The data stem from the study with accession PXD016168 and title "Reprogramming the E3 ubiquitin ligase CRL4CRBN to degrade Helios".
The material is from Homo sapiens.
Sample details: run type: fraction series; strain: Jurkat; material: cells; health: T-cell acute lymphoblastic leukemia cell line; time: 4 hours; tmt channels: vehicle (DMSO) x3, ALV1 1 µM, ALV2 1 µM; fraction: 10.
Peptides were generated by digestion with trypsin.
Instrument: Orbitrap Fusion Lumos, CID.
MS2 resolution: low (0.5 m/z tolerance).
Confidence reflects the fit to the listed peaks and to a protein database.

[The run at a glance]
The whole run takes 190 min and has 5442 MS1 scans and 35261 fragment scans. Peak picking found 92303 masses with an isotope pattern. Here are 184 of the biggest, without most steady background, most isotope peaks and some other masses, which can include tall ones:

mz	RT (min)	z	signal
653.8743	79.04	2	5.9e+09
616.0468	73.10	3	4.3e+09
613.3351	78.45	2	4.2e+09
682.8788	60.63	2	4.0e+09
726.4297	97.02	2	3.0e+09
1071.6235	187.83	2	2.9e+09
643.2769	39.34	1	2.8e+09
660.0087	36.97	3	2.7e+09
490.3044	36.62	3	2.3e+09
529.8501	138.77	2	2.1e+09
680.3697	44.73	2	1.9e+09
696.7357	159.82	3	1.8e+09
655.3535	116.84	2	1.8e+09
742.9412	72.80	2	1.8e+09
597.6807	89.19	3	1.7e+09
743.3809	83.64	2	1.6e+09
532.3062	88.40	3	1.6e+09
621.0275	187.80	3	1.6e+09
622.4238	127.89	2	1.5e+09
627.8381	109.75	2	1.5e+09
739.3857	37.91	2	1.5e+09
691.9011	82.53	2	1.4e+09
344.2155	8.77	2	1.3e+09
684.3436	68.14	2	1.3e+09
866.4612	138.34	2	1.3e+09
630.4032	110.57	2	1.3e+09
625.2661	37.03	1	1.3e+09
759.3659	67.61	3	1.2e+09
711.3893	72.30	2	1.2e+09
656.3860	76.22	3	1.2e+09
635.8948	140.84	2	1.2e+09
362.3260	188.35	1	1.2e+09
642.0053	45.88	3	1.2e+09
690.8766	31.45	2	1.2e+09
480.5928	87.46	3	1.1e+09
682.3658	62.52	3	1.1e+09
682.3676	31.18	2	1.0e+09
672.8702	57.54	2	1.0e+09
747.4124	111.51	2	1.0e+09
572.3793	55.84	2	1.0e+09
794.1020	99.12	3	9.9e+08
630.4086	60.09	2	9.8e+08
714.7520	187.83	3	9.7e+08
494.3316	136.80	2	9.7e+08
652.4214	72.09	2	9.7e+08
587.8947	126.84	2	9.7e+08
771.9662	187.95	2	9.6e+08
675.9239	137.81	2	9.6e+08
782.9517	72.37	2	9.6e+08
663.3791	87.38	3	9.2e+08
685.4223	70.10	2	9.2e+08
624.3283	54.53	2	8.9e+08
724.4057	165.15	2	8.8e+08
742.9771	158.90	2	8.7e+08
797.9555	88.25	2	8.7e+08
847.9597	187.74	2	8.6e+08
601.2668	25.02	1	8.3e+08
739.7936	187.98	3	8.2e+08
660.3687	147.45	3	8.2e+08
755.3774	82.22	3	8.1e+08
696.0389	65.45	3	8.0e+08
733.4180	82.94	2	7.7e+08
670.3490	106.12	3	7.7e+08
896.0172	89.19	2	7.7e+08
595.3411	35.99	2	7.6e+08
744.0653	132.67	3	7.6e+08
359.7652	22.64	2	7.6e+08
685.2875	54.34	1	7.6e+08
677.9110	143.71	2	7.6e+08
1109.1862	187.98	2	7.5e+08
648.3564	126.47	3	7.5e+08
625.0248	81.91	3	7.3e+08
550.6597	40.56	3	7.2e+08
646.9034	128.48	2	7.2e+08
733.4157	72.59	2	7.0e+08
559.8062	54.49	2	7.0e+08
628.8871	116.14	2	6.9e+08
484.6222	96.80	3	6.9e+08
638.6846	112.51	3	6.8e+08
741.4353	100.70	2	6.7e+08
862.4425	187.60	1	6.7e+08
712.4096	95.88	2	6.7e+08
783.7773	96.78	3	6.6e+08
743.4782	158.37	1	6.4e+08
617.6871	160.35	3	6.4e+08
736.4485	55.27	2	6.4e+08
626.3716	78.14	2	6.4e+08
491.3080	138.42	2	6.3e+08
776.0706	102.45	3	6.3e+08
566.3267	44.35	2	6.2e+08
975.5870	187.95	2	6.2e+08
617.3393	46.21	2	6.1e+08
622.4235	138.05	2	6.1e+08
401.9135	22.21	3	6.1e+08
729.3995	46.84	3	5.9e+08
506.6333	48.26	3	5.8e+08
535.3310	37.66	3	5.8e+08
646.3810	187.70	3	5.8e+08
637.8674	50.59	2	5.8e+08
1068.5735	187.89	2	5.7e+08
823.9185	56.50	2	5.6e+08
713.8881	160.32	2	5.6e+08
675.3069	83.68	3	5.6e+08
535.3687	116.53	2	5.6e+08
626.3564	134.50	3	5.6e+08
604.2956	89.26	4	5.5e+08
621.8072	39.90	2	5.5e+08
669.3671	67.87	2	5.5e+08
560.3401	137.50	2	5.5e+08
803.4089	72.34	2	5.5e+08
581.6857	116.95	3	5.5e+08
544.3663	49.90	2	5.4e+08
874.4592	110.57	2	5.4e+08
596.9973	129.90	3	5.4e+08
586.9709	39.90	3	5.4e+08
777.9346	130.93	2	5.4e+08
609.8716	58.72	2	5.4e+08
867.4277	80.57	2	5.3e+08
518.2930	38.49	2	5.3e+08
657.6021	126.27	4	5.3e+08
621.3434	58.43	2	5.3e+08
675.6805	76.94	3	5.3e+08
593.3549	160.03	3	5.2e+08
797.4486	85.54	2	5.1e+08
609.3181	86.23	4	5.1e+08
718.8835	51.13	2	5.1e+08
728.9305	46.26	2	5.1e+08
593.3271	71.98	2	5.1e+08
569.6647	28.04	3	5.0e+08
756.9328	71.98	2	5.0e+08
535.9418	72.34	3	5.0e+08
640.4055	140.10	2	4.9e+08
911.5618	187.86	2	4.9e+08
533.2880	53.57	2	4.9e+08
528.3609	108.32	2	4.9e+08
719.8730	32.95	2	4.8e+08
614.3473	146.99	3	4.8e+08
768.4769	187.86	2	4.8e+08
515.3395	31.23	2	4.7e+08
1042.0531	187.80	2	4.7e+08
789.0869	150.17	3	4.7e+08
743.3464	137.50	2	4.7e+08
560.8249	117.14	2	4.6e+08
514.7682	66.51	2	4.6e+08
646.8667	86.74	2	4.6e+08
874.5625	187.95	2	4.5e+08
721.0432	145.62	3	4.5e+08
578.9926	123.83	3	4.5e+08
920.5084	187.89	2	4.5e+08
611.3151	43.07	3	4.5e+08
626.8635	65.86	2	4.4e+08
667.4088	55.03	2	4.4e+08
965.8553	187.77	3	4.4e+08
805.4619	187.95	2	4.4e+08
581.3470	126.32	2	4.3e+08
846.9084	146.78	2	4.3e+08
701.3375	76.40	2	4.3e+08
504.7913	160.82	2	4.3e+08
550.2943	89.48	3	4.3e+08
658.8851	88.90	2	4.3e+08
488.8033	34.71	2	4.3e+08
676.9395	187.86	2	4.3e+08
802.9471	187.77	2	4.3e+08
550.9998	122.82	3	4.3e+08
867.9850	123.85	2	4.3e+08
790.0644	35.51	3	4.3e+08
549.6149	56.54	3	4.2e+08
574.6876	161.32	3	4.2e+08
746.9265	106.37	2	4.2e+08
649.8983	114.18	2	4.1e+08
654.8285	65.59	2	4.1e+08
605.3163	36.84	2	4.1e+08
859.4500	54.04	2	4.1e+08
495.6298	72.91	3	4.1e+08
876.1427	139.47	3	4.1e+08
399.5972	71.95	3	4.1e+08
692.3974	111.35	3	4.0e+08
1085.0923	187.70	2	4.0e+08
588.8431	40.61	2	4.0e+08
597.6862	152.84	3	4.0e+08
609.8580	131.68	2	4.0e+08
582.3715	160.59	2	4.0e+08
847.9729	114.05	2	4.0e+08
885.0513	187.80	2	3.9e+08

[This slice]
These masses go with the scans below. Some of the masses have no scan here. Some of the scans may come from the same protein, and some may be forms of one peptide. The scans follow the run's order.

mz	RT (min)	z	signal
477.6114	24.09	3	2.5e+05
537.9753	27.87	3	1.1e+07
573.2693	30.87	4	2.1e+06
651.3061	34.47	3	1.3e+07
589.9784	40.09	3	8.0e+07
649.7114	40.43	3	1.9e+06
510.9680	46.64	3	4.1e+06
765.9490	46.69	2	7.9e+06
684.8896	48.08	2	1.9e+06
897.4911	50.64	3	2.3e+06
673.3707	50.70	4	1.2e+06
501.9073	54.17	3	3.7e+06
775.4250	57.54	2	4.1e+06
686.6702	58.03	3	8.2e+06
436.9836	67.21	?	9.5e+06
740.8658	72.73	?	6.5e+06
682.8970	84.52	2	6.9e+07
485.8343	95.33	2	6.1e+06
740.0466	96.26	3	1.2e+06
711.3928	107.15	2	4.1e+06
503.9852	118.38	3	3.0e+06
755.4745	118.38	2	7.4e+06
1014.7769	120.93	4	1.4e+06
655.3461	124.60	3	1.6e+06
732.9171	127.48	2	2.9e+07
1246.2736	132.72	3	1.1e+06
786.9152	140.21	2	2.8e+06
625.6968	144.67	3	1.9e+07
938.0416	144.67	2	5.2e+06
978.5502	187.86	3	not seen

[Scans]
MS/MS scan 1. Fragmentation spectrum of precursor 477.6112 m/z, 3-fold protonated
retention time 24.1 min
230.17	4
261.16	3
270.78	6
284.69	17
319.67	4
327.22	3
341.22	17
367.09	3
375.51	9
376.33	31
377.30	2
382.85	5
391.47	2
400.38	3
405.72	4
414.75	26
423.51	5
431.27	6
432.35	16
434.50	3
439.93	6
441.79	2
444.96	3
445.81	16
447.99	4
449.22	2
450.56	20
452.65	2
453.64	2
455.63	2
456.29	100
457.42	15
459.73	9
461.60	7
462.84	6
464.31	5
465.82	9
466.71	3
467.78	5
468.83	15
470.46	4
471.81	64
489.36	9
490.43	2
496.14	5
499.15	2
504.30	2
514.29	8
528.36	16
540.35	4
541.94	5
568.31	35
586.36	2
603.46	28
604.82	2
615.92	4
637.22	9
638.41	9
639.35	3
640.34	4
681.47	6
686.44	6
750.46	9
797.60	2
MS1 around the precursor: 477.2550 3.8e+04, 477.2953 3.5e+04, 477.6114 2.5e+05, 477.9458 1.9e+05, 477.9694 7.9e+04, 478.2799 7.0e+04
Matches:
- [+229.1629]-SGGHLM[+15.9949]NLK[+229.1629] (0.99)
Marked peaks: 284.69 = b4^2; 341.22 = b5^2; 376.33 = y1; 377.30 = y1 iso1; 414.75 = b6^2; 431.27 = b3; 432.35 = y5^2; 489.36 = y2; 490.43 = y2 iso1; 528.36 = b8^2; 568.31 = b4; 586.36 = y3-NH3; 603.46 = y3; 681.47 = b5; 750.46 = y4

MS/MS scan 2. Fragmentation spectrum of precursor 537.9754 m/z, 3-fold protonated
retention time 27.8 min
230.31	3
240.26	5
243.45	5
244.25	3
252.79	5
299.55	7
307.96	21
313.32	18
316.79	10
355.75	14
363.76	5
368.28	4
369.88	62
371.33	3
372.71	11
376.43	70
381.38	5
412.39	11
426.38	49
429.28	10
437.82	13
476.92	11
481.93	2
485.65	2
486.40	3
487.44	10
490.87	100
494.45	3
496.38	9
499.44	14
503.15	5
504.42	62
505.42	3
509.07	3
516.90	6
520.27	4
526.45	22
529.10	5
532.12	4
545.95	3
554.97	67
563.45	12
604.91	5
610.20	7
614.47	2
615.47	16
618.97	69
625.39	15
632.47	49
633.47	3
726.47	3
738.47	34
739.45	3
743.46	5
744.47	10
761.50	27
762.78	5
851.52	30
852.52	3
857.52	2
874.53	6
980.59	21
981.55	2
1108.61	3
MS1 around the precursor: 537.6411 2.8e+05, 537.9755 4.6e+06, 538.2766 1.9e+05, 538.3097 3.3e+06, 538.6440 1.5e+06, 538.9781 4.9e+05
Matches:
- [+229.1629]-EHELLEQQK[+229.1629] (0.99)
Marked peaks: 252.79 = y2^2; 313.32 = b3^2; 316.79 = y3^2; 369.88 = b4^2; 376.43 = y1; 381.38 = y4^2; 426.38 = b5^2; 437.82 = y5^2; 486.40 = y2-H2O; 487.44 = y2-NH3; 490.87 = b6^2; 494.45 = y6^2; 496.38 = b2; 504.42 = y2; 505.42 = y2 iso1; 554.97 = b7^2; 614.47 = y3-H2O; 615.47 = y3-NH3; 618.97 = b8^2; 625.39 = b3; 632.47 = y3; 633.47 = y3 iso1; 738.47 = b4; 739.45 = b4 iso1; 743.46 = y4-H2O; 744.47 = y4-NH3; 761.50 = y4; 851.52 = b5; 852.52 = b5 iso1; 857.52 = y5-NH3; 874.53 = y5; 980.59 = b6; 981.55 = b6 iso1; 1108.61 = b7

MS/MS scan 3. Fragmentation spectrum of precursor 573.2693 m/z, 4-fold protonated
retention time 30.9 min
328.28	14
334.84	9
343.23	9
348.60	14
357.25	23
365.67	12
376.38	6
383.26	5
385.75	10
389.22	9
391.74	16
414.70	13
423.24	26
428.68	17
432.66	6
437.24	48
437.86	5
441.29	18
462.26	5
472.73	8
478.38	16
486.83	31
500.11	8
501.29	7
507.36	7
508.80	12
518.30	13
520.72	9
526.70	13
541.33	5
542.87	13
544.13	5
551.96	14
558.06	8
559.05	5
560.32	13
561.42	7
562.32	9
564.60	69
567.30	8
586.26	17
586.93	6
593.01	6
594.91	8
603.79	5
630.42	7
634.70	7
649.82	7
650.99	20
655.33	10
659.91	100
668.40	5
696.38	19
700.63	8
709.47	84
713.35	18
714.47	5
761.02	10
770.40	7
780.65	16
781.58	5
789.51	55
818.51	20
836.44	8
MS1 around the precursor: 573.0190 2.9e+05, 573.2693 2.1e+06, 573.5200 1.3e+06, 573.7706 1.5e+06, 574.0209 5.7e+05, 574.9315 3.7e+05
Matches:
- [+229.1629]-MTNHC[+57.0215]VFSANEDHETIR (0.99)
Marked peaks: 328.28 = y5^2; 357.25 = b4^2; 389.22 = y3; 437.24 = b5^2; 462.26 = b2; 486.83 = b6^2; 507.36 = y8^2; 518.30 = y4; 542.87 = y9^2; 560.32 = b7^2; 586.26 = y10^2; 603.79 = b8^2; 655.33 = y5; 659.91 = y11^2; 696.38 = b10^2 or b4-NH3; 709.47 = y12^2; 713.35 = b4; 714.47 = b4 iso1; 761.02 = b11^2; 770.40 = y6; 789.51 = y13^2; 818.51 = b12^2

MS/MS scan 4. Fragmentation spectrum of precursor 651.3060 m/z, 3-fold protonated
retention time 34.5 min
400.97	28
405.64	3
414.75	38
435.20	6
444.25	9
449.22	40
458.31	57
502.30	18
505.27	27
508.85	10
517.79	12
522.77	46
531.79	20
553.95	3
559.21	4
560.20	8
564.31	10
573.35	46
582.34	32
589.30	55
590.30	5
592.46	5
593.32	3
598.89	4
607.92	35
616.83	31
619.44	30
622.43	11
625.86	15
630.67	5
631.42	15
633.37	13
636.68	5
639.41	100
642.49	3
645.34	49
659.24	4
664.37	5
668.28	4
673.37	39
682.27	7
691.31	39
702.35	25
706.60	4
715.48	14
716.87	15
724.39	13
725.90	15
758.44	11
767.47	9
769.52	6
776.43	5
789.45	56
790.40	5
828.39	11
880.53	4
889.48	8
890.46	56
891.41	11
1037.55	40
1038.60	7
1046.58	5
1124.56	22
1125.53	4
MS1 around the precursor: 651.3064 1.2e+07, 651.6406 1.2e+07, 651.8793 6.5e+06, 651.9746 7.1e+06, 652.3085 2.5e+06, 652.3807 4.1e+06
Matches:
- [+229.1629]-C[+57.0215]DADHSFTSLSTPER (0.99)
Marked peaks: 414.75 = b5^2; 458.31 = b6^2; 502.30 = y4; 505.27 = b2; 522.77 = b7-H2O^2; 531.79 = b7^2; 573.35 = b8-H2O^2; 582.34 = b8^2; 589.30 = y5; 590.30 = y5 iso1; 616.83 = b9-H2O^2; 622.43 = y11-H2O^2; 625.86 = b9^2; 631.42 = y11^2; 645.34 = precursor-H2O^3; 673.37 = b10-H2O^2 or b4-H2O; 682.27 = b10^2; 691.31 = b4; 702.35 = y6; 715.48 = y13-H2O^2; 716.87 = b11-H2O^2; 724.39 = y13^2; 725.90 = b11^2; 767.47 = b12-H2O^2; 776.43 = b12^2; 789.45 = y7; 790.40 = y7 iso1; 828.39 = b5; 880.53 = b14-H2O^2; 889.48 = b14^2; 890.46 = y8; 891.41 = y8 iso1; 1037.55 = y9; 1038.60 = y9 iso1; 1124.56 = y10; 1125.53 = y10 iso1

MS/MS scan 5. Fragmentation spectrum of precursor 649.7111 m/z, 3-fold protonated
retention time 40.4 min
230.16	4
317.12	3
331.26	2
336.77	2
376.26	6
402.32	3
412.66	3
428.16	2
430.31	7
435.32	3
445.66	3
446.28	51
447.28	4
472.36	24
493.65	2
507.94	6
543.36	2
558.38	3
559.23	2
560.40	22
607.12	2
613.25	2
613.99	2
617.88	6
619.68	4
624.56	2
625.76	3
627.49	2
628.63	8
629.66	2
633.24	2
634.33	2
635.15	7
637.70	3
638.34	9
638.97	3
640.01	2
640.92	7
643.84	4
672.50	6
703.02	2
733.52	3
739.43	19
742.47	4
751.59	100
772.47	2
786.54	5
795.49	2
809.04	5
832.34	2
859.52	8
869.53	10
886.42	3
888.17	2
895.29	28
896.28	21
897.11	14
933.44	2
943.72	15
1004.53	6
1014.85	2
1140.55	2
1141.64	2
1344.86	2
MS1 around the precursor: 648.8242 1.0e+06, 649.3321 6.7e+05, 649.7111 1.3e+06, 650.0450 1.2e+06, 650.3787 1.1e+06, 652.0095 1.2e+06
Matches:
- [+229.1629]-TDPEC[+57.0215]TAPIK[+229.1629]K[+229.1629] (0.99)
Marked peaks: 331.26 = b1; 376.26 = y1; 446.28 = b2; 447.28 = b2 iso1; 472.36 = y4^2; 507.94 = y5^2; 543.36 = b3; 558.38 = y6^2; 638.34 = y7^2; 672.50 = b4; 733.52 = y2; 742.47 = y9-H2O^2; 751.59 = y9^2; 786.54 = b10^2; 809.04 = y10^2; 832.34 = b5; 933.44 = b6; 943.72 = y4; 1004.53 = b7; 1014.85 = y5

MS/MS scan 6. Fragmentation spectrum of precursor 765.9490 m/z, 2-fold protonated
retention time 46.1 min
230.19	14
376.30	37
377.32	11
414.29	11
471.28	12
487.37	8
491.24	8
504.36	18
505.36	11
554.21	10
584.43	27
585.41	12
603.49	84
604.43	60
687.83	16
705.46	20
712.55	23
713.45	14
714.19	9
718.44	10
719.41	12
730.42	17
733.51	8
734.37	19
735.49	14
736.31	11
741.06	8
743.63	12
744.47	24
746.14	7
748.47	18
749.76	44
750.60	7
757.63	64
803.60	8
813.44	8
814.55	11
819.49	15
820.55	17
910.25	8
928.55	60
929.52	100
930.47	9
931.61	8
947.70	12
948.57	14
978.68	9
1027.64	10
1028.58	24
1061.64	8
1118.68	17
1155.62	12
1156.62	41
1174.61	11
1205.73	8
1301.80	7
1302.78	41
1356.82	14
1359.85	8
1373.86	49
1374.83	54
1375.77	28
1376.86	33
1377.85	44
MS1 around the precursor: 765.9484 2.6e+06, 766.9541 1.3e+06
Matches:
- [+229.1629]-PSGLQTDVQK[+229.1629] (0.99)
Marked peaks: 376.30 = y1; 377.32 = y1 iso1; 414.29 = b2; 471.28 = b3; 487.37 = y2-NH3; 504.36 = y2; 584.43 = b4; 603.49 = y3; 712.55 = b5; 713.45 = b5 iso1; 718.44 = y4; 813.44 = b6; 819.49 = y5; 928.55 = b7; 947.70 = y6; 1027.64 = b8; 1155.62 = b9

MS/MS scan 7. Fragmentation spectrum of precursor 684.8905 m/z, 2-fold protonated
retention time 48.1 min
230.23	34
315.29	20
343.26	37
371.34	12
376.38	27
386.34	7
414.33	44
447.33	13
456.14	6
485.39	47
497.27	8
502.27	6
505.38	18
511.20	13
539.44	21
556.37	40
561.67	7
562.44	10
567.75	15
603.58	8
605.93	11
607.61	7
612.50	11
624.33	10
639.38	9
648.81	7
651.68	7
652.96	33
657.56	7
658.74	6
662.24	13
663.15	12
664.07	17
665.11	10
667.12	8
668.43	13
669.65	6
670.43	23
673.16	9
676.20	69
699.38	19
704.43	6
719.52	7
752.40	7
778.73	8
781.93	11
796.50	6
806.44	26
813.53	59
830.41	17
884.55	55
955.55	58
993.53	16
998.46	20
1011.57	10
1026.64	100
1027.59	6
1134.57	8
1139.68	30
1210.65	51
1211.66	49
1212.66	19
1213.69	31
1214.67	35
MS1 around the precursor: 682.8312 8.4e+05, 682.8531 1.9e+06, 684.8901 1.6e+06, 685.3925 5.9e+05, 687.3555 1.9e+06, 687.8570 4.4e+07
Matches: unidentified

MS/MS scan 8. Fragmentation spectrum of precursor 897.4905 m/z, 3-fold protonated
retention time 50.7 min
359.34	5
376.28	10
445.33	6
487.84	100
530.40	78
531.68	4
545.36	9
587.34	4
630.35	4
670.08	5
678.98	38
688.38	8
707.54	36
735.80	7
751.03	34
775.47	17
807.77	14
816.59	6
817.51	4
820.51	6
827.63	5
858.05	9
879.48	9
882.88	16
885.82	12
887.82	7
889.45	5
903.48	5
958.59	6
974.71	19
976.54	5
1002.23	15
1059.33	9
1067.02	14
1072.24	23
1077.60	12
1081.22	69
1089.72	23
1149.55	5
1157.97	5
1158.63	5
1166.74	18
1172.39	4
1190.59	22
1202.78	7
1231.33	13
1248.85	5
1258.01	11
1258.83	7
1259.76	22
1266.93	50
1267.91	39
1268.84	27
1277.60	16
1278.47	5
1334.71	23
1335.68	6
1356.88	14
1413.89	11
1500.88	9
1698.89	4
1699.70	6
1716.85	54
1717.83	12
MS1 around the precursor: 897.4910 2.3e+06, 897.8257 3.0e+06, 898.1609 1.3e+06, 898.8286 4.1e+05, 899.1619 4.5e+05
Matches:
- [+229.1629]-EGNGTSNSTLSGPGLDSK[+229.1629]PGK[+229.1629] (0.99)
Marked peaks: 376.28 = y1; 445.33 = b7^2; 487.84 = y5^2; 530.40 = y3; 545.36 = y6^2; 587.34 = b4; 678.98 = y9^2; 688.38 = b5; 707.54 = y10^2; 751.03 = y11^2; 775.47 = b6; 807.77 = y12^2; 858.05 = y13^2; 887.82 = y4; 889.45 = b7; 974.71 = y5; 976.54 = b8; 1002.23 = y16^2; 1072.24 = b18-H2O^2 or y18-H2O^2; 1077.60 = b9; 1081.22 = b18^2 or y18^2; 1089.72 = y6; 1166.74 = y20^2; 1190.59 = b10; 1202.78 = y7; 1259.76 = y8; 1277.60 = b11; 1278.47 = b11 iso1; 1334.71 = b12; 1335.68 = b12 iso1; 1356.88 = y9; 1413.89 = y10; 1500.88 = y11; 1698.89 = b16-H2O; 1716.85 = b16; 1717.83 = b16 iso1

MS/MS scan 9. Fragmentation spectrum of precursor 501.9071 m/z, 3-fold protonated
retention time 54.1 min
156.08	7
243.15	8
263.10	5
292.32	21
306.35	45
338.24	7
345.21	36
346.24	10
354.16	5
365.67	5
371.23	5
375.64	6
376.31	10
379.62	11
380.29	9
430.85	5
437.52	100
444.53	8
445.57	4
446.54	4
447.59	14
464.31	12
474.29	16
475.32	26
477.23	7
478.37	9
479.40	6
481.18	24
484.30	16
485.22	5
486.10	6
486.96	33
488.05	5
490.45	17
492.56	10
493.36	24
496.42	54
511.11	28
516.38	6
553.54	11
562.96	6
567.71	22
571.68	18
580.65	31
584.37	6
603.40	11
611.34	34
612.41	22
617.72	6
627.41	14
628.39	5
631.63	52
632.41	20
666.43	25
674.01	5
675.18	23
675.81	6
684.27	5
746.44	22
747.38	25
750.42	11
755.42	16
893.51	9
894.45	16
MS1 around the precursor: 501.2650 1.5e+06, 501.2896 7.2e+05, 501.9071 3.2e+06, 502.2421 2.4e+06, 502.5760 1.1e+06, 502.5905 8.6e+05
Matches:
- [+229.1629]-DEHFDFIQSH (0.99)
Marked peaks: 156.08 = y1; 243.15 = y2; 306.35 = b3^2; 345.21 = b1; 354.16 = y3-NH3; 371.23 = y3; 437.52 = b5^2; 447.59 = y7^2; 474.29 = b2; 484.30 = y4; 485.22 = y4 iso1; 511.11 = b6^2; 580.65 = y9^2; 611.34 = b3; 631.63 = b8^2; 675.18 = b9^2; 746.44 = y6; 893.51 = y7

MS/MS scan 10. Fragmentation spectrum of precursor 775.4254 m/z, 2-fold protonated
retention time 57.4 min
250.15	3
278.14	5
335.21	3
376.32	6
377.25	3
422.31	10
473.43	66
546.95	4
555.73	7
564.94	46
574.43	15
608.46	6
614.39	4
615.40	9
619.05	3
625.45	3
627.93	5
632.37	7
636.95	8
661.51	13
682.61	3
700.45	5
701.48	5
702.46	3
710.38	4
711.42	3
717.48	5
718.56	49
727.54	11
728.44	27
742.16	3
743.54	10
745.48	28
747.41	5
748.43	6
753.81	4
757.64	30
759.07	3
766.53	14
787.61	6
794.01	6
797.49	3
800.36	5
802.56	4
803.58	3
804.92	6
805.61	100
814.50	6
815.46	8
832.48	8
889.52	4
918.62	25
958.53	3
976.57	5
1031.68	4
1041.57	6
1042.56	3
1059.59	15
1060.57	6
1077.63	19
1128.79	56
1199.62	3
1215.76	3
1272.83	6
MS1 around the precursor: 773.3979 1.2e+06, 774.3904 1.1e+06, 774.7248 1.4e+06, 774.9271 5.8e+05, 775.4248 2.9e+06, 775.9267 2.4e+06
Matches:
- NYGSPLISGSTPK[+229.1629] (0.99)
Marked peaks: 250.15 = a2; 278.14 = b2; 335.21 = b3; 376.32 = y1; 422.31 = b4; 473.43 = y2; 564.94 = y9^2; 574.43 = y3; 608.46 = y10^2; 614.39 = b6-H2O; 615.40 = b6-NH3; 632.37 = b6; 636.95 = y11^2; 661.51 = y4; 700.45 = y5-H2O; 701.48 = y5-NH3; 702.46 = y5-NH3 iso1; 717.48 = a7; 718.56 = y5; 727.54 = b7-H2O; 728.44 = b7-NH3; 745.48 = b7; 766.53 = precursor-H2O^2; 787.61 = y6-H2O; 805.61 = y6; 814.50 = b8-H2O; 815.46 = b8-NH3; 832.48 = b8; 889.52 = b9; 918.62 = y7; 958.53 = b10-H2O; 976.57 = b10; 1031.68 = y8; 1059.59 = b11-H2O; 1077.63 = b11; 1128.79 = y9; 1215.76 = y10; 1272.83 = y11

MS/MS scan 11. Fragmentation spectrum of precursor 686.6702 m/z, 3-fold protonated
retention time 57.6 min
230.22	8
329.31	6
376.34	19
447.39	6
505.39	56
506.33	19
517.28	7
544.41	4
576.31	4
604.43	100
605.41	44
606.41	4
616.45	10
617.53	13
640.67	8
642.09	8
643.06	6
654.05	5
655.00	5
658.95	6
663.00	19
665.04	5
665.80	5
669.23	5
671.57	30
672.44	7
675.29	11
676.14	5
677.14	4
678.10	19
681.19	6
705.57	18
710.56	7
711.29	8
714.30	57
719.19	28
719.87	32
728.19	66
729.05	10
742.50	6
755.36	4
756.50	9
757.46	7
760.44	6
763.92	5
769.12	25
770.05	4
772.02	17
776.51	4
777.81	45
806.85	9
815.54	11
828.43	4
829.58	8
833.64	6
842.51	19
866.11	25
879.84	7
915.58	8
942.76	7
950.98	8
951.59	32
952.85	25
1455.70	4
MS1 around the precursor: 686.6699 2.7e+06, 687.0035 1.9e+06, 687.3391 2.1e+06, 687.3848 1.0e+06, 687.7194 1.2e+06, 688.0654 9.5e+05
Matches:
- NDANC[+57.0215]IHMVDNGIVEK[+229.1629] (0.99)
Marked peaks: 230.22 = b2; 376.34 = y1; 505.39 = y2; 506.33 = y2 iso1; 604.43 = y3; 605.41 = y3 iso1; 617.53 = y9^2; 671.57 = b12^2; 728.19 = b13^2; 742.50 = y11^2; 756.50 = y5-H2O; 777.81 = b14^2; 879.84 = y13^2

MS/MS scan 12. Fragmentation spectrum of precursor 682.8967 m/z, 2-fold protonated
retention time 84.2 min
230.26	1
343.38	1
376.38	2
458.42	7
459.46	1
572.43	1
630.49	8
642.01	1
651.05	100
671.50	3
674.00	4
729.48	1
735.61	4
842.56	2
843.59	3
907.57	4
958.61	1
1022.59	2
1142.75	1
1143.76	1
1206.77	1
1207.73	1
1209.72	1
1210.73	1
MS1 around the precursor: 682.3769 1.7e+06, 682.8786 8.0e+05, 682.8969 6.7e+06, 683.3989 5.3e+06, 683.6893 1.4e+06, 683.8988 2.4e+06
Matches:
- [+229.1629]-LDGDVLM[+15.9949]K[+229.1629] (0.99)
Marked peaks: 343.38 = b1; 376.38 = y1; 458.42 = b2; 459.46 = b2 iso1; 630.49 = b4; 674.00 = precursor-H2O^2; 729.48 = b5; 735.61 = y4; 842.56 = b6; 907.57 = y6

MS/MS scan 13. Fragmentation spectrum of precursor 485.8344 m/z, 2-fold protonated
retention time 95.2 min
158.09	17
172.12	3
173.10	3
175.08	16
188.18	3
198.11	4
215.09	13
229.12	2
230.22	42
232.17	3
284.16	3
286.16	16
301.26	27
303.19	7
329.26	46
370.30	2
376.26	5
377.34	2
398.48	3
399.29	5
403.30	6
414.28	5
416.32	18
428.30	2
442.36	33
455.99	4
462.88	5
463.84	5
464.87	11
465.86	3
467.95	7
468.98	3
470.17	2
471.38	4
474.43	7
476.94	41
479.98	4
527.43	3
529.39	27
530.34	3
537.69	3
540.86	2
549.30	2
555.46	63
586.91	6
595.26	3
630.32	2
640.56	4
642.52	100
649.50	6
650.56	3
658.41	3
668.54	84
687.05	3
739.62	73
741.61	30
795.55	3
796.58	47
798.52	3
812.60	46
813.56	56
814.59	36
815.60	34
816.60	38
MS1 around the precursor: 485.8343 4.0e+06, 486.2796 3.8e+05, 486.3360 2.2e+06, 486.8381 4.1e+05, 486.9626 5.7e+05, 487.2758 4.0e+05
Matches:
- [+229.1629]-VLLLAGR (0.99)
Marked peaks: 158.09 = y1-NH3; 175.08 = y1; 215.09 = y2-NH3; 232.17 = y2; 286.16 = y3-NH3; 301.26 = a1; 303.19 = y3; 329.26 = b1; 399.29 = y4-NH3; 414.28 = a2; 416.32 = y4; 442.36 = b2; 476.94 = precursor-H2O^2; 527.43 = a3; 529.39 = y5; 530.34 = y5 iso1; 555.46 = b3; 640.56 = a4; 642.52 = y6; 668.54 = b4; 739.62 = b5; 796.58 = b6

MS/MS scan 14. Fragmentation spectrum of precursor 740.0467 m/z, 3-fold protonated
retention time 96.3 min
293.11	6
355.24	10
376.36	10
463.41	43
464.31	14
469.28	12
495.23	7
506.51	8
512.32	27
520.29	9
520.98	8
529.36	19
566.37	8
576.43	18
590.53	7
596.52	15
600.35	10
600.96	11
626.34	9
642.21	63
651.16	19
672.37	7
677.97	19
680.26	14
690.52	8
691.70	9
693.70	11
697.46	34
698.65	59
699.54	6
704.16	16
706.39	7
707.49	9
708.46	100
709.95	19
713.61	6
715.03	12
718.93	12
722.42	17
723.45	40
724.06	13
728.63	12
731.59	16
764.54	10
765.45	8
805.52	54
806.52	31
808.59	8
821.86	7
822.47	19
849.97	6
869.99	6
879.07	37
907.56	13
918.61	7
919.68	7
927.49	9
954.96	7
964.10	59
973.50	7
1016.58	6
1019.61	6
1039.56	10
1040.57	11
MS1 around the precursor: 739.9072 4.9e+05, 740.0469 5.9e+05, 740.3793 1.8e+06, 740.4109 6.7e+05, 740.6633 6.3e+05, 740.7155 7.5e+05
Matches:
- [+229.1629]-DHEEWIC[+57.0215]TIN[+0.9840]NISK[+229.1629] (0.70)
- [+229.1629]-DHEEWIC[+57.0215]TINN[+0.9840]ISK[+229.1629] (0.30)
Same sequence; the site is what is uncertain.
Marked peaks (first sequence): 376.36 = y1; 463.41 = y2; 520.29 = b6^2; 576.43 = y3; 590.53 = y8^2; 600.35 = b7^2; 651.16 = b8^2; 672.37 = y4-H2O; 690.52 = y4; 698.65 = b9-H2O^2; 707.49 = b9^2; 722.42 = b4-H2O; 805.52 = y5; 806.52 = y5 iso1; 821.86 = b11^2; 918.61 = y6; 1019.61 = y7; 1039.56 = b6

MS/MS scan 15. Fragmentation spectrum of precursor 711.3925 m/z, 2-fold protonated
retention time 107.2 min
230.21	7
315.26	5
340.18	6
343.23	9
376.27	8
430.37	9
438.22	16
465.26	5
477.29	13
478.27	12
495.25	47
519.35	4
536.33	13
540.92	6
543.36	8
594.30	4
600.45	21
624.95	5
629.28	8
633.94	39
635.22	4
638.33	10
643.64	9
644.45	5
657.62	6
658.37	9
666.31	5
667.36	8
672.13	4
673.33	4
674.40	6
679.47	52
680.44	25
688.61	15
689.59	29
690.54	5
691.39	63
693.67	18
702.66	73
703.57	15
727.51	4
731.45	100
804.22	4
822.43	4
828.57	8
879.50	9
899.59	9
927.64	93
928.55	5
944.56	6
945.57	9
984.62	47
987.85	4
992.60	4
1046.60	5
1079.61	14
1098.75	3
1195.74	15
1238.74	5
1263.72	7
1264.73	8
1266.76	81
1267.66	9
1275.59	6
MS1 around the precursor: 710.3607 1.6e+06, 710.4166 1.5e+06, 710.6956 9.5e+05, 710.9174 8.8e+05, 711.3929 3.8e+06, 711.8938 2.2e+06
Matches:
- [+229.1629]-ISLGMPVGPNAH (0.99)
Marked peaks: 315.26 = a1; 343.23 = b1; 430.37 = b2; 438.22 = y4; 477.29 = y5-H2O; 495.25 = y5; 543.36 = b3; 594.30 = y6; 600.45 = b4; 674.40 = y7-NH3; 691.39 = y7; 702.66 = precursor-H2O^2; 731.45 = b5; 822.43 = y8; 828.57 = b6; 879.50 = y9; 899.59 = a7; 927.64 = b7; 928.55 = b7 iso1; 984.62 = b8; 992.60 = y10; 1079.61 = y11; 1195.74 = b10; 1238.74 = a11; 1266.76 = b11; 1267.66 = b11 iso1

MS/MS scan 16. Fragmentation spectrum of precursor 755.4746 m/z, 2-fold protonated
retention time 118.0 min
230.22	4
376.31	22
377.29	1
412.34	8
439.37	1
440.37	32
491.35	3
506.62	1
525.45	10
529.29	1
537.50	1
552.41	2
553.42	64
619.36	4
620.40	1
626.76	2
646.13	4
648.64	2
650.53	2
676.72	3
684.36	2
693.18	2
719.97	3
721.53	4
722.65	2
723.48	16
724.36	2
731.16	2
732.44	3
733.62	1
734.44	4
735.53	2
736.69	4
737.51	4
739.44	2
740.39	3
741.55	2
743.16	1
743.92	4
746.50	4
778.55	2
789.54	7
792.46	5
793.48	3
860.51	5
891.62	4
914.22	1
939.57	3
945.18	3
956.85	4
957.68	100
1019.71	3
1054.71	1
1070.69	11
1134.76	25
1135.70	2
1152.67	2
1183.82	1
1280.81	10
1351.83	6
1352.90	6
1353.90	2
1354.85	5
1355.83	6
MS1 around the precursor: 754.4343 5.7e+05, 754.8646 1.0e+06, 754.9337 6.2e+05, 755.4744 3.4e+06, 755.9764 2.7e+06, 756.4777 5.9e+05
Matches:
- [+229.1629]-PLLPAGIQDK[+229.1629] (0.99)
Marked peaks: 376.31 = y1; 377.29 = y1 iso1; 412.34 = a2; 440.37 = b2; 491.35 = y2; 525.45 = a3; 553.42 = b3; 619.36 = y3; 620.40 = y3 iso1; 721.53 = b5; 732.44 = y4; 733.62 = y4 iso1; 746.50 = precursor-H2O^2; 778.55 = b6; 789.54 = y5; 860.51 = y6; 891.62 = b7; 939.57 = y7-H2O; 957.68 = y7; 1019.71 = b8; 1070.69 = y8; 1134.76 = b9; 1135.70 = b9 iso1

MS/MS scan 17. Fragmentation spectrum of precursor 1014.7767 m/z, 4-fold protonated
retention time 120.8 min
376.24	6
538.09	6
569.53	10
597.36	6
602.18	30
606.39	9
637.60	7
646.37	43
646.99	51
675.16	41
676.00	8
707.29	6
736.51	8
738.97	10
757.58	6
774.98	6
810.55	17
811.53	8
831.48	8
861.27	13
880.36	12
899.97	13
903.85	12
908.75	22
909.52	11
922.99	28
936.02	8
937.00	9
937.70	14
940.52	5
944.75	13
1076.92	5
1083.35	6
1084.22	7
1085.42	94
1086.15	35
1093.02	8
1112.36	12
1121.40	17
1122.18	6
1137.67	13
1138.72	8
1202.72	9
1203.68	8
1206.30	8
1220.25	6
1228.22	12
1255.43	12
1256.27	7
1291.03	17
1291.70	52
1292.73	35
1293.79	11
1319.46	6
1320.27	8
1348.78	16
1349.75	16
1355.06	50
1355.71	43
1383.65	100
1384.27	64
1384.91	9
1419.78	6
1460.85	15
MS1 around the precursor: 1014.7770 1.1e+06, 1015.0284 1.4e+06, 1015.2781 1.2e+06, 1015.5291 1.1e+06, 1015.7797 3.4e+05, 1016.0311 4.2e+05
Matches:
- [+229.1629]-HGGPSAPGALQPLTSGSAGPAQPGSVAGAGPGPTEGFTEK[+229.1629] (0.90)
Marked peaks: 376.24 = y1; 538.09 = b10^2; 569.53 = y8^2; 602.18 = b11^2; 606.39 = y3; 646.37 = y10^2; 675.16 = y11^2; 707.29 = b13^2; 738.97 = y13^2; 757.58 = b14^2; 810.55 = y5; 811.53 = y5 iso1; 908.75 = b18^2; 937.00 = b19^2; 944.75 = y18^2; 1085.42 = b22^2; 1112.36 = y22-H2O^2; 1121.40 = y22^2; 1137.67 = y8; 1138.72 = y8 iso1; 1202.72 = b11; 1203.68 = b11 iso1; 1255.43 = b26^2; 1291.03 = b27^2; 1291.70 = y10; 1292.73 = y10 iso1; 1319.46 = b28^2; 1348.78 = y11; 1349.75 = y11 iso1; 1355.06 = b29^2; 1383.65 = b30^2; 1384.91 = a13; 1419.78 = y12

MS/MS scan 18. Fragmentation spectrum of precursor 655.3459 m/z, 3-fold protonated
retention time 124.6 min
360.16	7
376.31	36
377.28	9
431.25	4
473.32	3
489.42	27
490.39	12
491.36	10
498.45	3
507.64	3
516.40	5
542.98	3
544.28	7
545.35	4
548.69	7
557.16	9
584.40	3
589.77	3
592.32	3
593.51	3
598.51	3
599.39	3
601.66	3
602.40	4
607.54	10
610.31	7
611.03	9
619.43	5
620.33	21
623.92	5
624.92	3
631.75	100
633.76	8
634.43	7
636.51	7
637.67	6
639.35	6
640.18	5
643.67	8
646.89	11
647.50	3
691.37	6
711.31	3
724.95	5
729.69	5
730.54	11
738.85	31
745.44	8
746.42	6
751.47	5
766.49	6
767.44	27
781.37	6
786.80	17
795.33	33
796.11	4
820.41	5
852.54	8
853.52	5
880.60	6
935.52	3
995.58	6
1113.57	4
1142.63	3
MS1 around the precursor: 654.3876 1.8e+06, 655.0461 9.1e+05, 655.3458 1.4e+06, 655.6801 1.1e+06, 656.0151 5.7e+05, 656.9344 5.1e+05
Matches:
- AHFQNFPNGVTDFIK[+229.1629] (0.99)
Marked peaks: 376.31 = y1; 377.28 = y1 iso1; 489.42 = y2; 490.39 = y2 iso1; 557.16 = b10^2; 607.54 = b11^2; 619.43 = y3-NH3; 631.75 = y14^3; 636.51 = y3; 745.44 = b6; 751.47 = y4; 795.33 = b14^2; 852.54 = y5; 853.52 = y5 iso1

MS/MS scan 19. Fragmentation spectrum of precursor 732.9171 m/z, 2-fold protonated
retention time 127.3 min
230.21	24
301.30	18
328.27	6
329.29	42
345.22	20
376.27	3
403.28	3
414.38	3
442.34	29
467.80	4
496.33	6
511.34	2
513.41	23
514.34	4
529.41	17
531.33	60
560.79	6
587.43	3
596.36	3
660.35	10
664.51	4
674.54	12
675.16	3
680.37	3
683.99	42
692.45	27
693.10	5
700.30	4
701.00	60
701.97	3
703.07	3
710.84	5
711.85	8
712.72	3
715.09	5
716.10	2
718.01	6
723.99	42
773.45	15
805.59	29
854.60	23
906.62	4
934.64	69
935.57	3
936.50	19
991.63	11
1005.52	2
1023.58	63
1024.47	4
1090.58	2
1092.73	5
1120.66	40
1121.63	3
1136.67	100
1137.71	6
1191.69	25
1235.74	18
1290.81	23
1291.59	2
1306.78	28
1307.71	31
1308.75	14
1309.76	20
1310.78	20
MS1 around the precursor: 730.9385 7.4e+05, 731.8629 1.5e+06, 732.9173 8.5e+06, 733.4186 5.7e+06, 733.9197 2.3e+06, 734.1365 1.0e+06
Matches:
- [+229.1629]-VISYLEGEAVR (0.99)
Marked peaks: 301.30 = a1; 328.27 = y3-NH3; 329.29 = b1; 345.22 = y3; 414.38 = a2; 442.34 = b2; 511.34 = b3-H2O; 513.41 = y5-H2O; 529.41 = b3; 531.33 = y5; 660.35 = y6; 664.51 = a4; 674.54 = b4-H2O; 692.45 = b4; 723.99 = precursor-H2O^2; 773.45 = y7; 805.59 = b5; 906.62 = a6; 934.64 = b6; 935.57 = b6 iso1; 936.50 = y8; 991.63 = b7; 1005.52 = y9-H2O; 1023.58 = y9; 1024.47 = y9 iso1; 1092.73 = a8; 1120.66 = b8; 1121.63 = b8 iso1; 1136.67 = y10; 1137.71 = y10 iso1; 1191.69 = b9; 1290.81 = b10

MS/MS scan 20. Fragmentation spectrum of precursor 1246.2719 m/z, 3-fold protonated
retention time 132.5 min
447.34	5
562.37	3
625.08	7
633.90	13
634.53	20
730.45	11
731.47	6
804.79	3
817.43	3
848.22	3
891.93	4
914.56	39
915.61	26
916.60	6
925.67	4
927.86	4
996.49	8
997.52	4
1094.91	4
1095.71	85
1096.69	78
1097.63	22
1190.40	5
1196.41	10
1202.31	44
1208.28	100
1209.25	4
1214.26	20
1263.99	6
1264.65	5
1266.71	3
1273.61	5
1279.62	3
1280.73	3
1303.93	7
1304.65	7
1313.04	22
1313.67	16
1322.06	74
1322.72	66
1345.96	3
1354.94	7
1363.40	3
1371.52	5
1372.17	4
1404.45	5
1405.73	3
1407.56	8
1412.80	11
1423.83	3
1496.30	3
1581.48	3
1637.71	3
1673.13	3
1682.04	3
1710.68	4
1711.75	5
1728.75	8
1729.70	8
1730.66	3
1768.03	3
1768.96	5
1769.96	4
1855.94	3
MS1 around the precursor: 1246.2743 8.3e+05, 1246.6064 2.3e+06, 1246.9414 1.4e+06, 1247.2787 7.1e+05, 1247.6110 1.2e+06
Matches: unidentified

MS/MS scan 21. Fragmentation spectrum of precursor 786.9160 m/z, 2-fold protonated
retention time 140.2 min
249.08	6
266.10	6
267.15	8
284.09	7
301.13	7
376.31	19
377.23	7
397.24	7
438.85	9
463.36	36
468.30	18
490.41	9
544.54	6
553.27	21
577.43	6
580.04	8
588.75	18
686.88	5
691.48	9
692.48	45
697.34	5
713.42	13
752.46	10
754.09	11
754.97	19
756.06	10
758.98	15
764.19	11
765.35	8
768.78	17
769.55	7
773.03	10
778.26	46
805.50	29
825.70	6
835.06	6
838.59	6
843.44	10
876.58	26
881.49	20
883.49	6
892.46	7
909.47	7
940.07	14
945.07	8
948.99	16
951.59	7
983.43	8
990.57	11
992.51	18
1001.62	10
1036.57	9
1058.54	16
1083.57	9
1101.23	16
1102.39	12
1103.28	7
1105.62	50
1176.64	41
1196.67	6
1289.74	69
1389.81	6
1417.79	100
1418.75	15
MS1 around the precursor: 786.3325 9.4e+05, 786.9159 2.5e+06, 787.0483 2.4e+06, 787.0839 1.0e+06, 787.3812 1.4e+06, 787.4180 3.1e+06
Matches:
- [+229.1629]-FISDIANDALQH (0.99)
Marked peaks: 266.10 = y2-H2O; 267.15 = y2-NH3; 284.09 = y2; 377.23 = b1; 397.24 = y3; 468.30 = y4; 490.41 = b2; 577.43 = b3; 692.48 = b4; 697.34 = y6; 778.26 = precursor-H2O^2; 805.50 = b5; 876.58 = b6; 881.49 = y8; 990.57 = b7; 1083.57 = y10; 1105.62 = b8; 1176.64 = b9; 1196.67 = y11; 1289.74 = b10; 1389.81 = a11; 1417.79 = b11; 1418.75 = b11 iso1

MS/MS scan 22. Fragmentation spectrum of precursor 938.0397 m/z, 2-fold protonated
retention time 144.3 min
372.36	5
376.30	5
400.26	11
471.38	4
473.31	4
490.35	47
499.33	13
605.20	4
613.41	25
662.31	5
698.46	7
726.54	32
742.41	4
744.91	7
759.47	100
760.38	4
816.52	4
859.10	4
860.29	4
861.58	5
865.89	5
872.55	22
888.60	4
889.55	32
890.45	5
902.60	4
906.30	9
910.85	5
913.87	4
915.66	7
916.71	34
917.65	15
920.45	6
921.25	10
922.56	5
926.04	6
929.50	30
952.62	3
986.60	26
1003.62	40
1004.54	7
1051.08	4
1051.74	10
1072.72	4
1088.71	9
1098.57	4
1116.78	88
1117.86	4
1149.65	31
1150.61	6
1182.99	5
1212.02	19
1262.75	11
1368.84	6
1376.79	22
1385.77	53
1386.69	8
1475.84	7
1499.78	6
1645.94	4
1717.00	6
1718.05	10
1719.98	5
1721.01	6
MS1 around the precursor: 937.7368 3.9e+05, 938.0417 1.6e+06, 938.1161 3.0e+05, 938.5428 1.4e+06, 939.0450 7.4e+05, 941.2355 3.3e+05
Matches:
- [+229.1629]-GLVNLYNLPGDNK[+229.1629] (0.99)
Marked peaks: 372.36 = a2; 376.30 = y1; 400.26 = b2; 471.38 = a3; 473.31 = y2-NH3; 490.35 = y2; 499.33 = b3; 613.41 = b4; 662.31 = y4; 698.46 = a5; 726.54 = b5; 742.41 = y5-NH3; 759.47 = y5; 760.38 = y5 iso1; 861.58 = a6; 872.55 = y6; 889.55 = b6; 890.45 = b6 iso1; 986.60 = y7; 1003.62 = b7; 1004.54 = b7 iso1; 1088.71 = a8; 1116.78 = b8; 1117.86 = b8 iso1; 1149.65 = y8; 1150.61 = y8 iso1; 1262.75 = y9; 1368.84 = b11-NH3; 1376.79 = y10; 1385.77 = b11; 1386.69 = b11 iso1; 1475.84 = y11; 1499.78 = b12

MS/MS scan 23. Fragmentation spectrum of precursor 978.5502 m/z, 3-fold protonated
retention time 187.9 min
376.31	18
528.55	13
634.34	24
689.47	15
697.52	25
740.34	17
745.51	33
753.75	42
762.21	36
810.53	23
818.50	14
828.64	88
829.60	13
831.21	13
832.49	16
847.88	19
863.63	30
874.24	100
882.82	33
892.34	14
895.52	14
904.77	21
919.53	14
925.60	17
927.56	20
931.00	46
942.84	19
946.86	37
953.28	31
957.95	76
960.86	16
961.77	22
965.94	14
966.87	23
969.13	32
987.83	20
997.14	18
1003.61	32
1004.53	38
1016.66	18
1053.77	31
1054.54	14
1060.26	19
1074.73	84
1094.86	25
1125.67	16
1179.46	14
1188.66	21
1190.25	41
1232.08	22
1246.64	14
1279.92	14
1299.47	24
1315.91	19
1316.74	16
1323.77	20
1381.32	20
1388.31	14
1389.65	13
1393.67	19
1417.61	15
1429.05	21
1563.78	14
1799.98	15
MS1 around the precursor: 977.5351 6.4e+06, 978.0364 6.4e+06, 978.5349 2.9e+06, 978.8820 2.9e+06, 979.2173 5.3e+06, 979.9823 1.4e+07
Matches:
- [+229.1629]-VLSWIPSNNHQLQLAGALAIANFAR (0.99)
Marked peaks: 376.31 = y3-NH3; 689.47 = b10^2; 697.52 = b4-H2O; 745.51 = y7-NH3; 753.75 = b11^2; 762.21 = y7; 828.64 = b5; 829.60 = b5 iso1; 847.88 = y16^2; 874.24 = b13^2; 904.77 = y17^2; 925.60 = b6; 931.00 = b14^2; 946.86 = y9; 961.77 = y18^2; 965.94 = b15^2; 1003.61 = y10; 1053.77 = y20^2; 1074.73 = y11; 1246.64 = y23^2; 1315.91 = y13; 1316.74 = y13 iso1; 1429.05 = y14

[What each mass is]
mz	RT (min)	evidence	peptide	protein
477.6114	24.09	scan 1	[+229.1629]-SGGHLM[+15.9949]NLK[+229.1629]	MED1
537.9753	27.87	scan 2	[+229.1629]-EHELLEQQK[+229.1629]	SF3B2
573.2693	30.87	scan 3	[+229.1629]-MTNHC[+57.0215]VFSANEDHETIR	BZW2
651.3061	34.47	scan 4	[+229.1629]-C[+57.0215]DADHSFTSLSTPER	PMS1
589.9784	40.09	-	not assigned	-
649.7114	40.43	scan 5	[+229.1629]-TDPEC[+57.0215]TAPIK[+229.1629]K[+229.1629]	CMTR1
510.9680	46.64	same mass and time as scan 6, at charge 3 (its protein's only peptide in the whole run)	[+229.1629]-PSGLQTDVQK[+229.1629]	INTS14 (rests on one peptide)
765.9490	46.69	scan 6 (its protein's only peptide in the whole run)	[+229.1629]-PSGLQTDVQK[+229.1629]	INTS14 (rests on one peptide)
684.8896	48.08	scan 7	not assigned	-
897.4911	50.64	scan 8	[+229.1629]-EGNGTSNSTLSGPGLDSK[+229.1629]PGK[+229.1629]	MED1
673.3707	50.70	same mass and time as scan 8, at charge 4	[+229.1629]-EGNGTSNSTLSGPGLDSK[+229.1629]PGK[+229.1629]	MED1
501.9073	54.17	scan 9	[+229.1629]-DEHFDFIQSH	DYNC1LI1
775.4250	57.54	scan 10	NYGSPLISGSTPK[+229.1629]	MED1
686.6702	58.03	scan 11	NDANC[+57.0215]IHMVDNGIVEK[+229.1629]	RAP1GDS1
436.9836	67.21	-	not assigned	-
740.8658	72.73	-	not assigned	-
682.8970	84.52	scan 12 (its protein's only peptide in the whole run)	[+229.1629]-LDGDVLM[+15.9949]K[+229.1629]	LLPH (rests on one peptide)
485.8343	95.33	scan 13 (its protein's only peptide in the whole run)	[+229.1629]-VLLLAGR	CENPB (rests on one peptide)
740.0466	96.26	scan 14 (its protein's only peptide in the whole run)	[+229.1629]-DHEEWIC[+57.0215]TIN[+0.9840]NISK[+229.1629] (site uncertain)	APPL1 (rests on one peptide)
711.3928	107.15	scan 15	[+229.1629]-ISLGMPVGPNAH	SF3B2
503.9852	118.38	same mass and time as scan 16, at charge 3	[+229.1629]-PLLPAGIQDK[+229.1629]	MFN1
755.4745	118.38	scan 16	[+229.1629]-PLLPAGIQDK[+229.1629]	MFN1
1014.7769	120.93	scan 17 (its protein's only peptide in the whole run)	[+229.1629]-HGGPSAPGALQPLTSGSAGPAQPGSVAGAGPGPTEGFTEK[+229.1629]	ZSWIM8 (rests on one peptide)
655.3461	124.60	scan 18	AHFQNFPNGVTDFIK[+229.1629]	TNPO1
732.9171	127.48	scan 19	[+229.1629]-VISYLEGEAVR	PMS1
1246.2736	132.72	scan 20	not assigned	-
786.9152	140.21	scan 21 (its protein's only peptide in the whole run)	[+229.1629]-FISDIANDALQH	TAF10 (rests on one peptide)
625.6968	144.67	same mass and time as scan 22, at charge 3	[+229.1629]-GLVNLYNLPGDNK[+229.1629]	MED1
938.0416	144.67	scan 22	[+229.1629]-GLVNLYNLPGDNK[+229.1629]	MED1
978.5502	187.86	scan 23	[+229.1629]-VLSWIPSNNHQLQLAGALAIANFAR	RAP1GDS1

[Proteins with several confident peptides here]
- Scans 1, 8, 10 and 22: 4 peptides of Mediator of RNA polymerase II transcription subunit 1 (MED1, Q15648). These scans cover residues 156-168, 215-223, 974-994 and 1430-1442 of its 1581 residues.
- Scans 2 and 15: 2 peptides of Splicing factor 3B subunit 2 (SF3B2, Q13435). These scans cover residues 174-182 and 615-626 of its 895 residues.
- Scans 4 and 19: 2 peptides of PMS1 protein homolog 1 (PMS1, P54277). These scans cover residues 243-257 and 873-883 of its 932 residues.
- Scans 11 and 23: 2 peptides of Rap1 GTPase-GDP dissociation stimulator 1 (RAP1GDS1, P52306). These scans cover residues 321-361 of its 607 residues.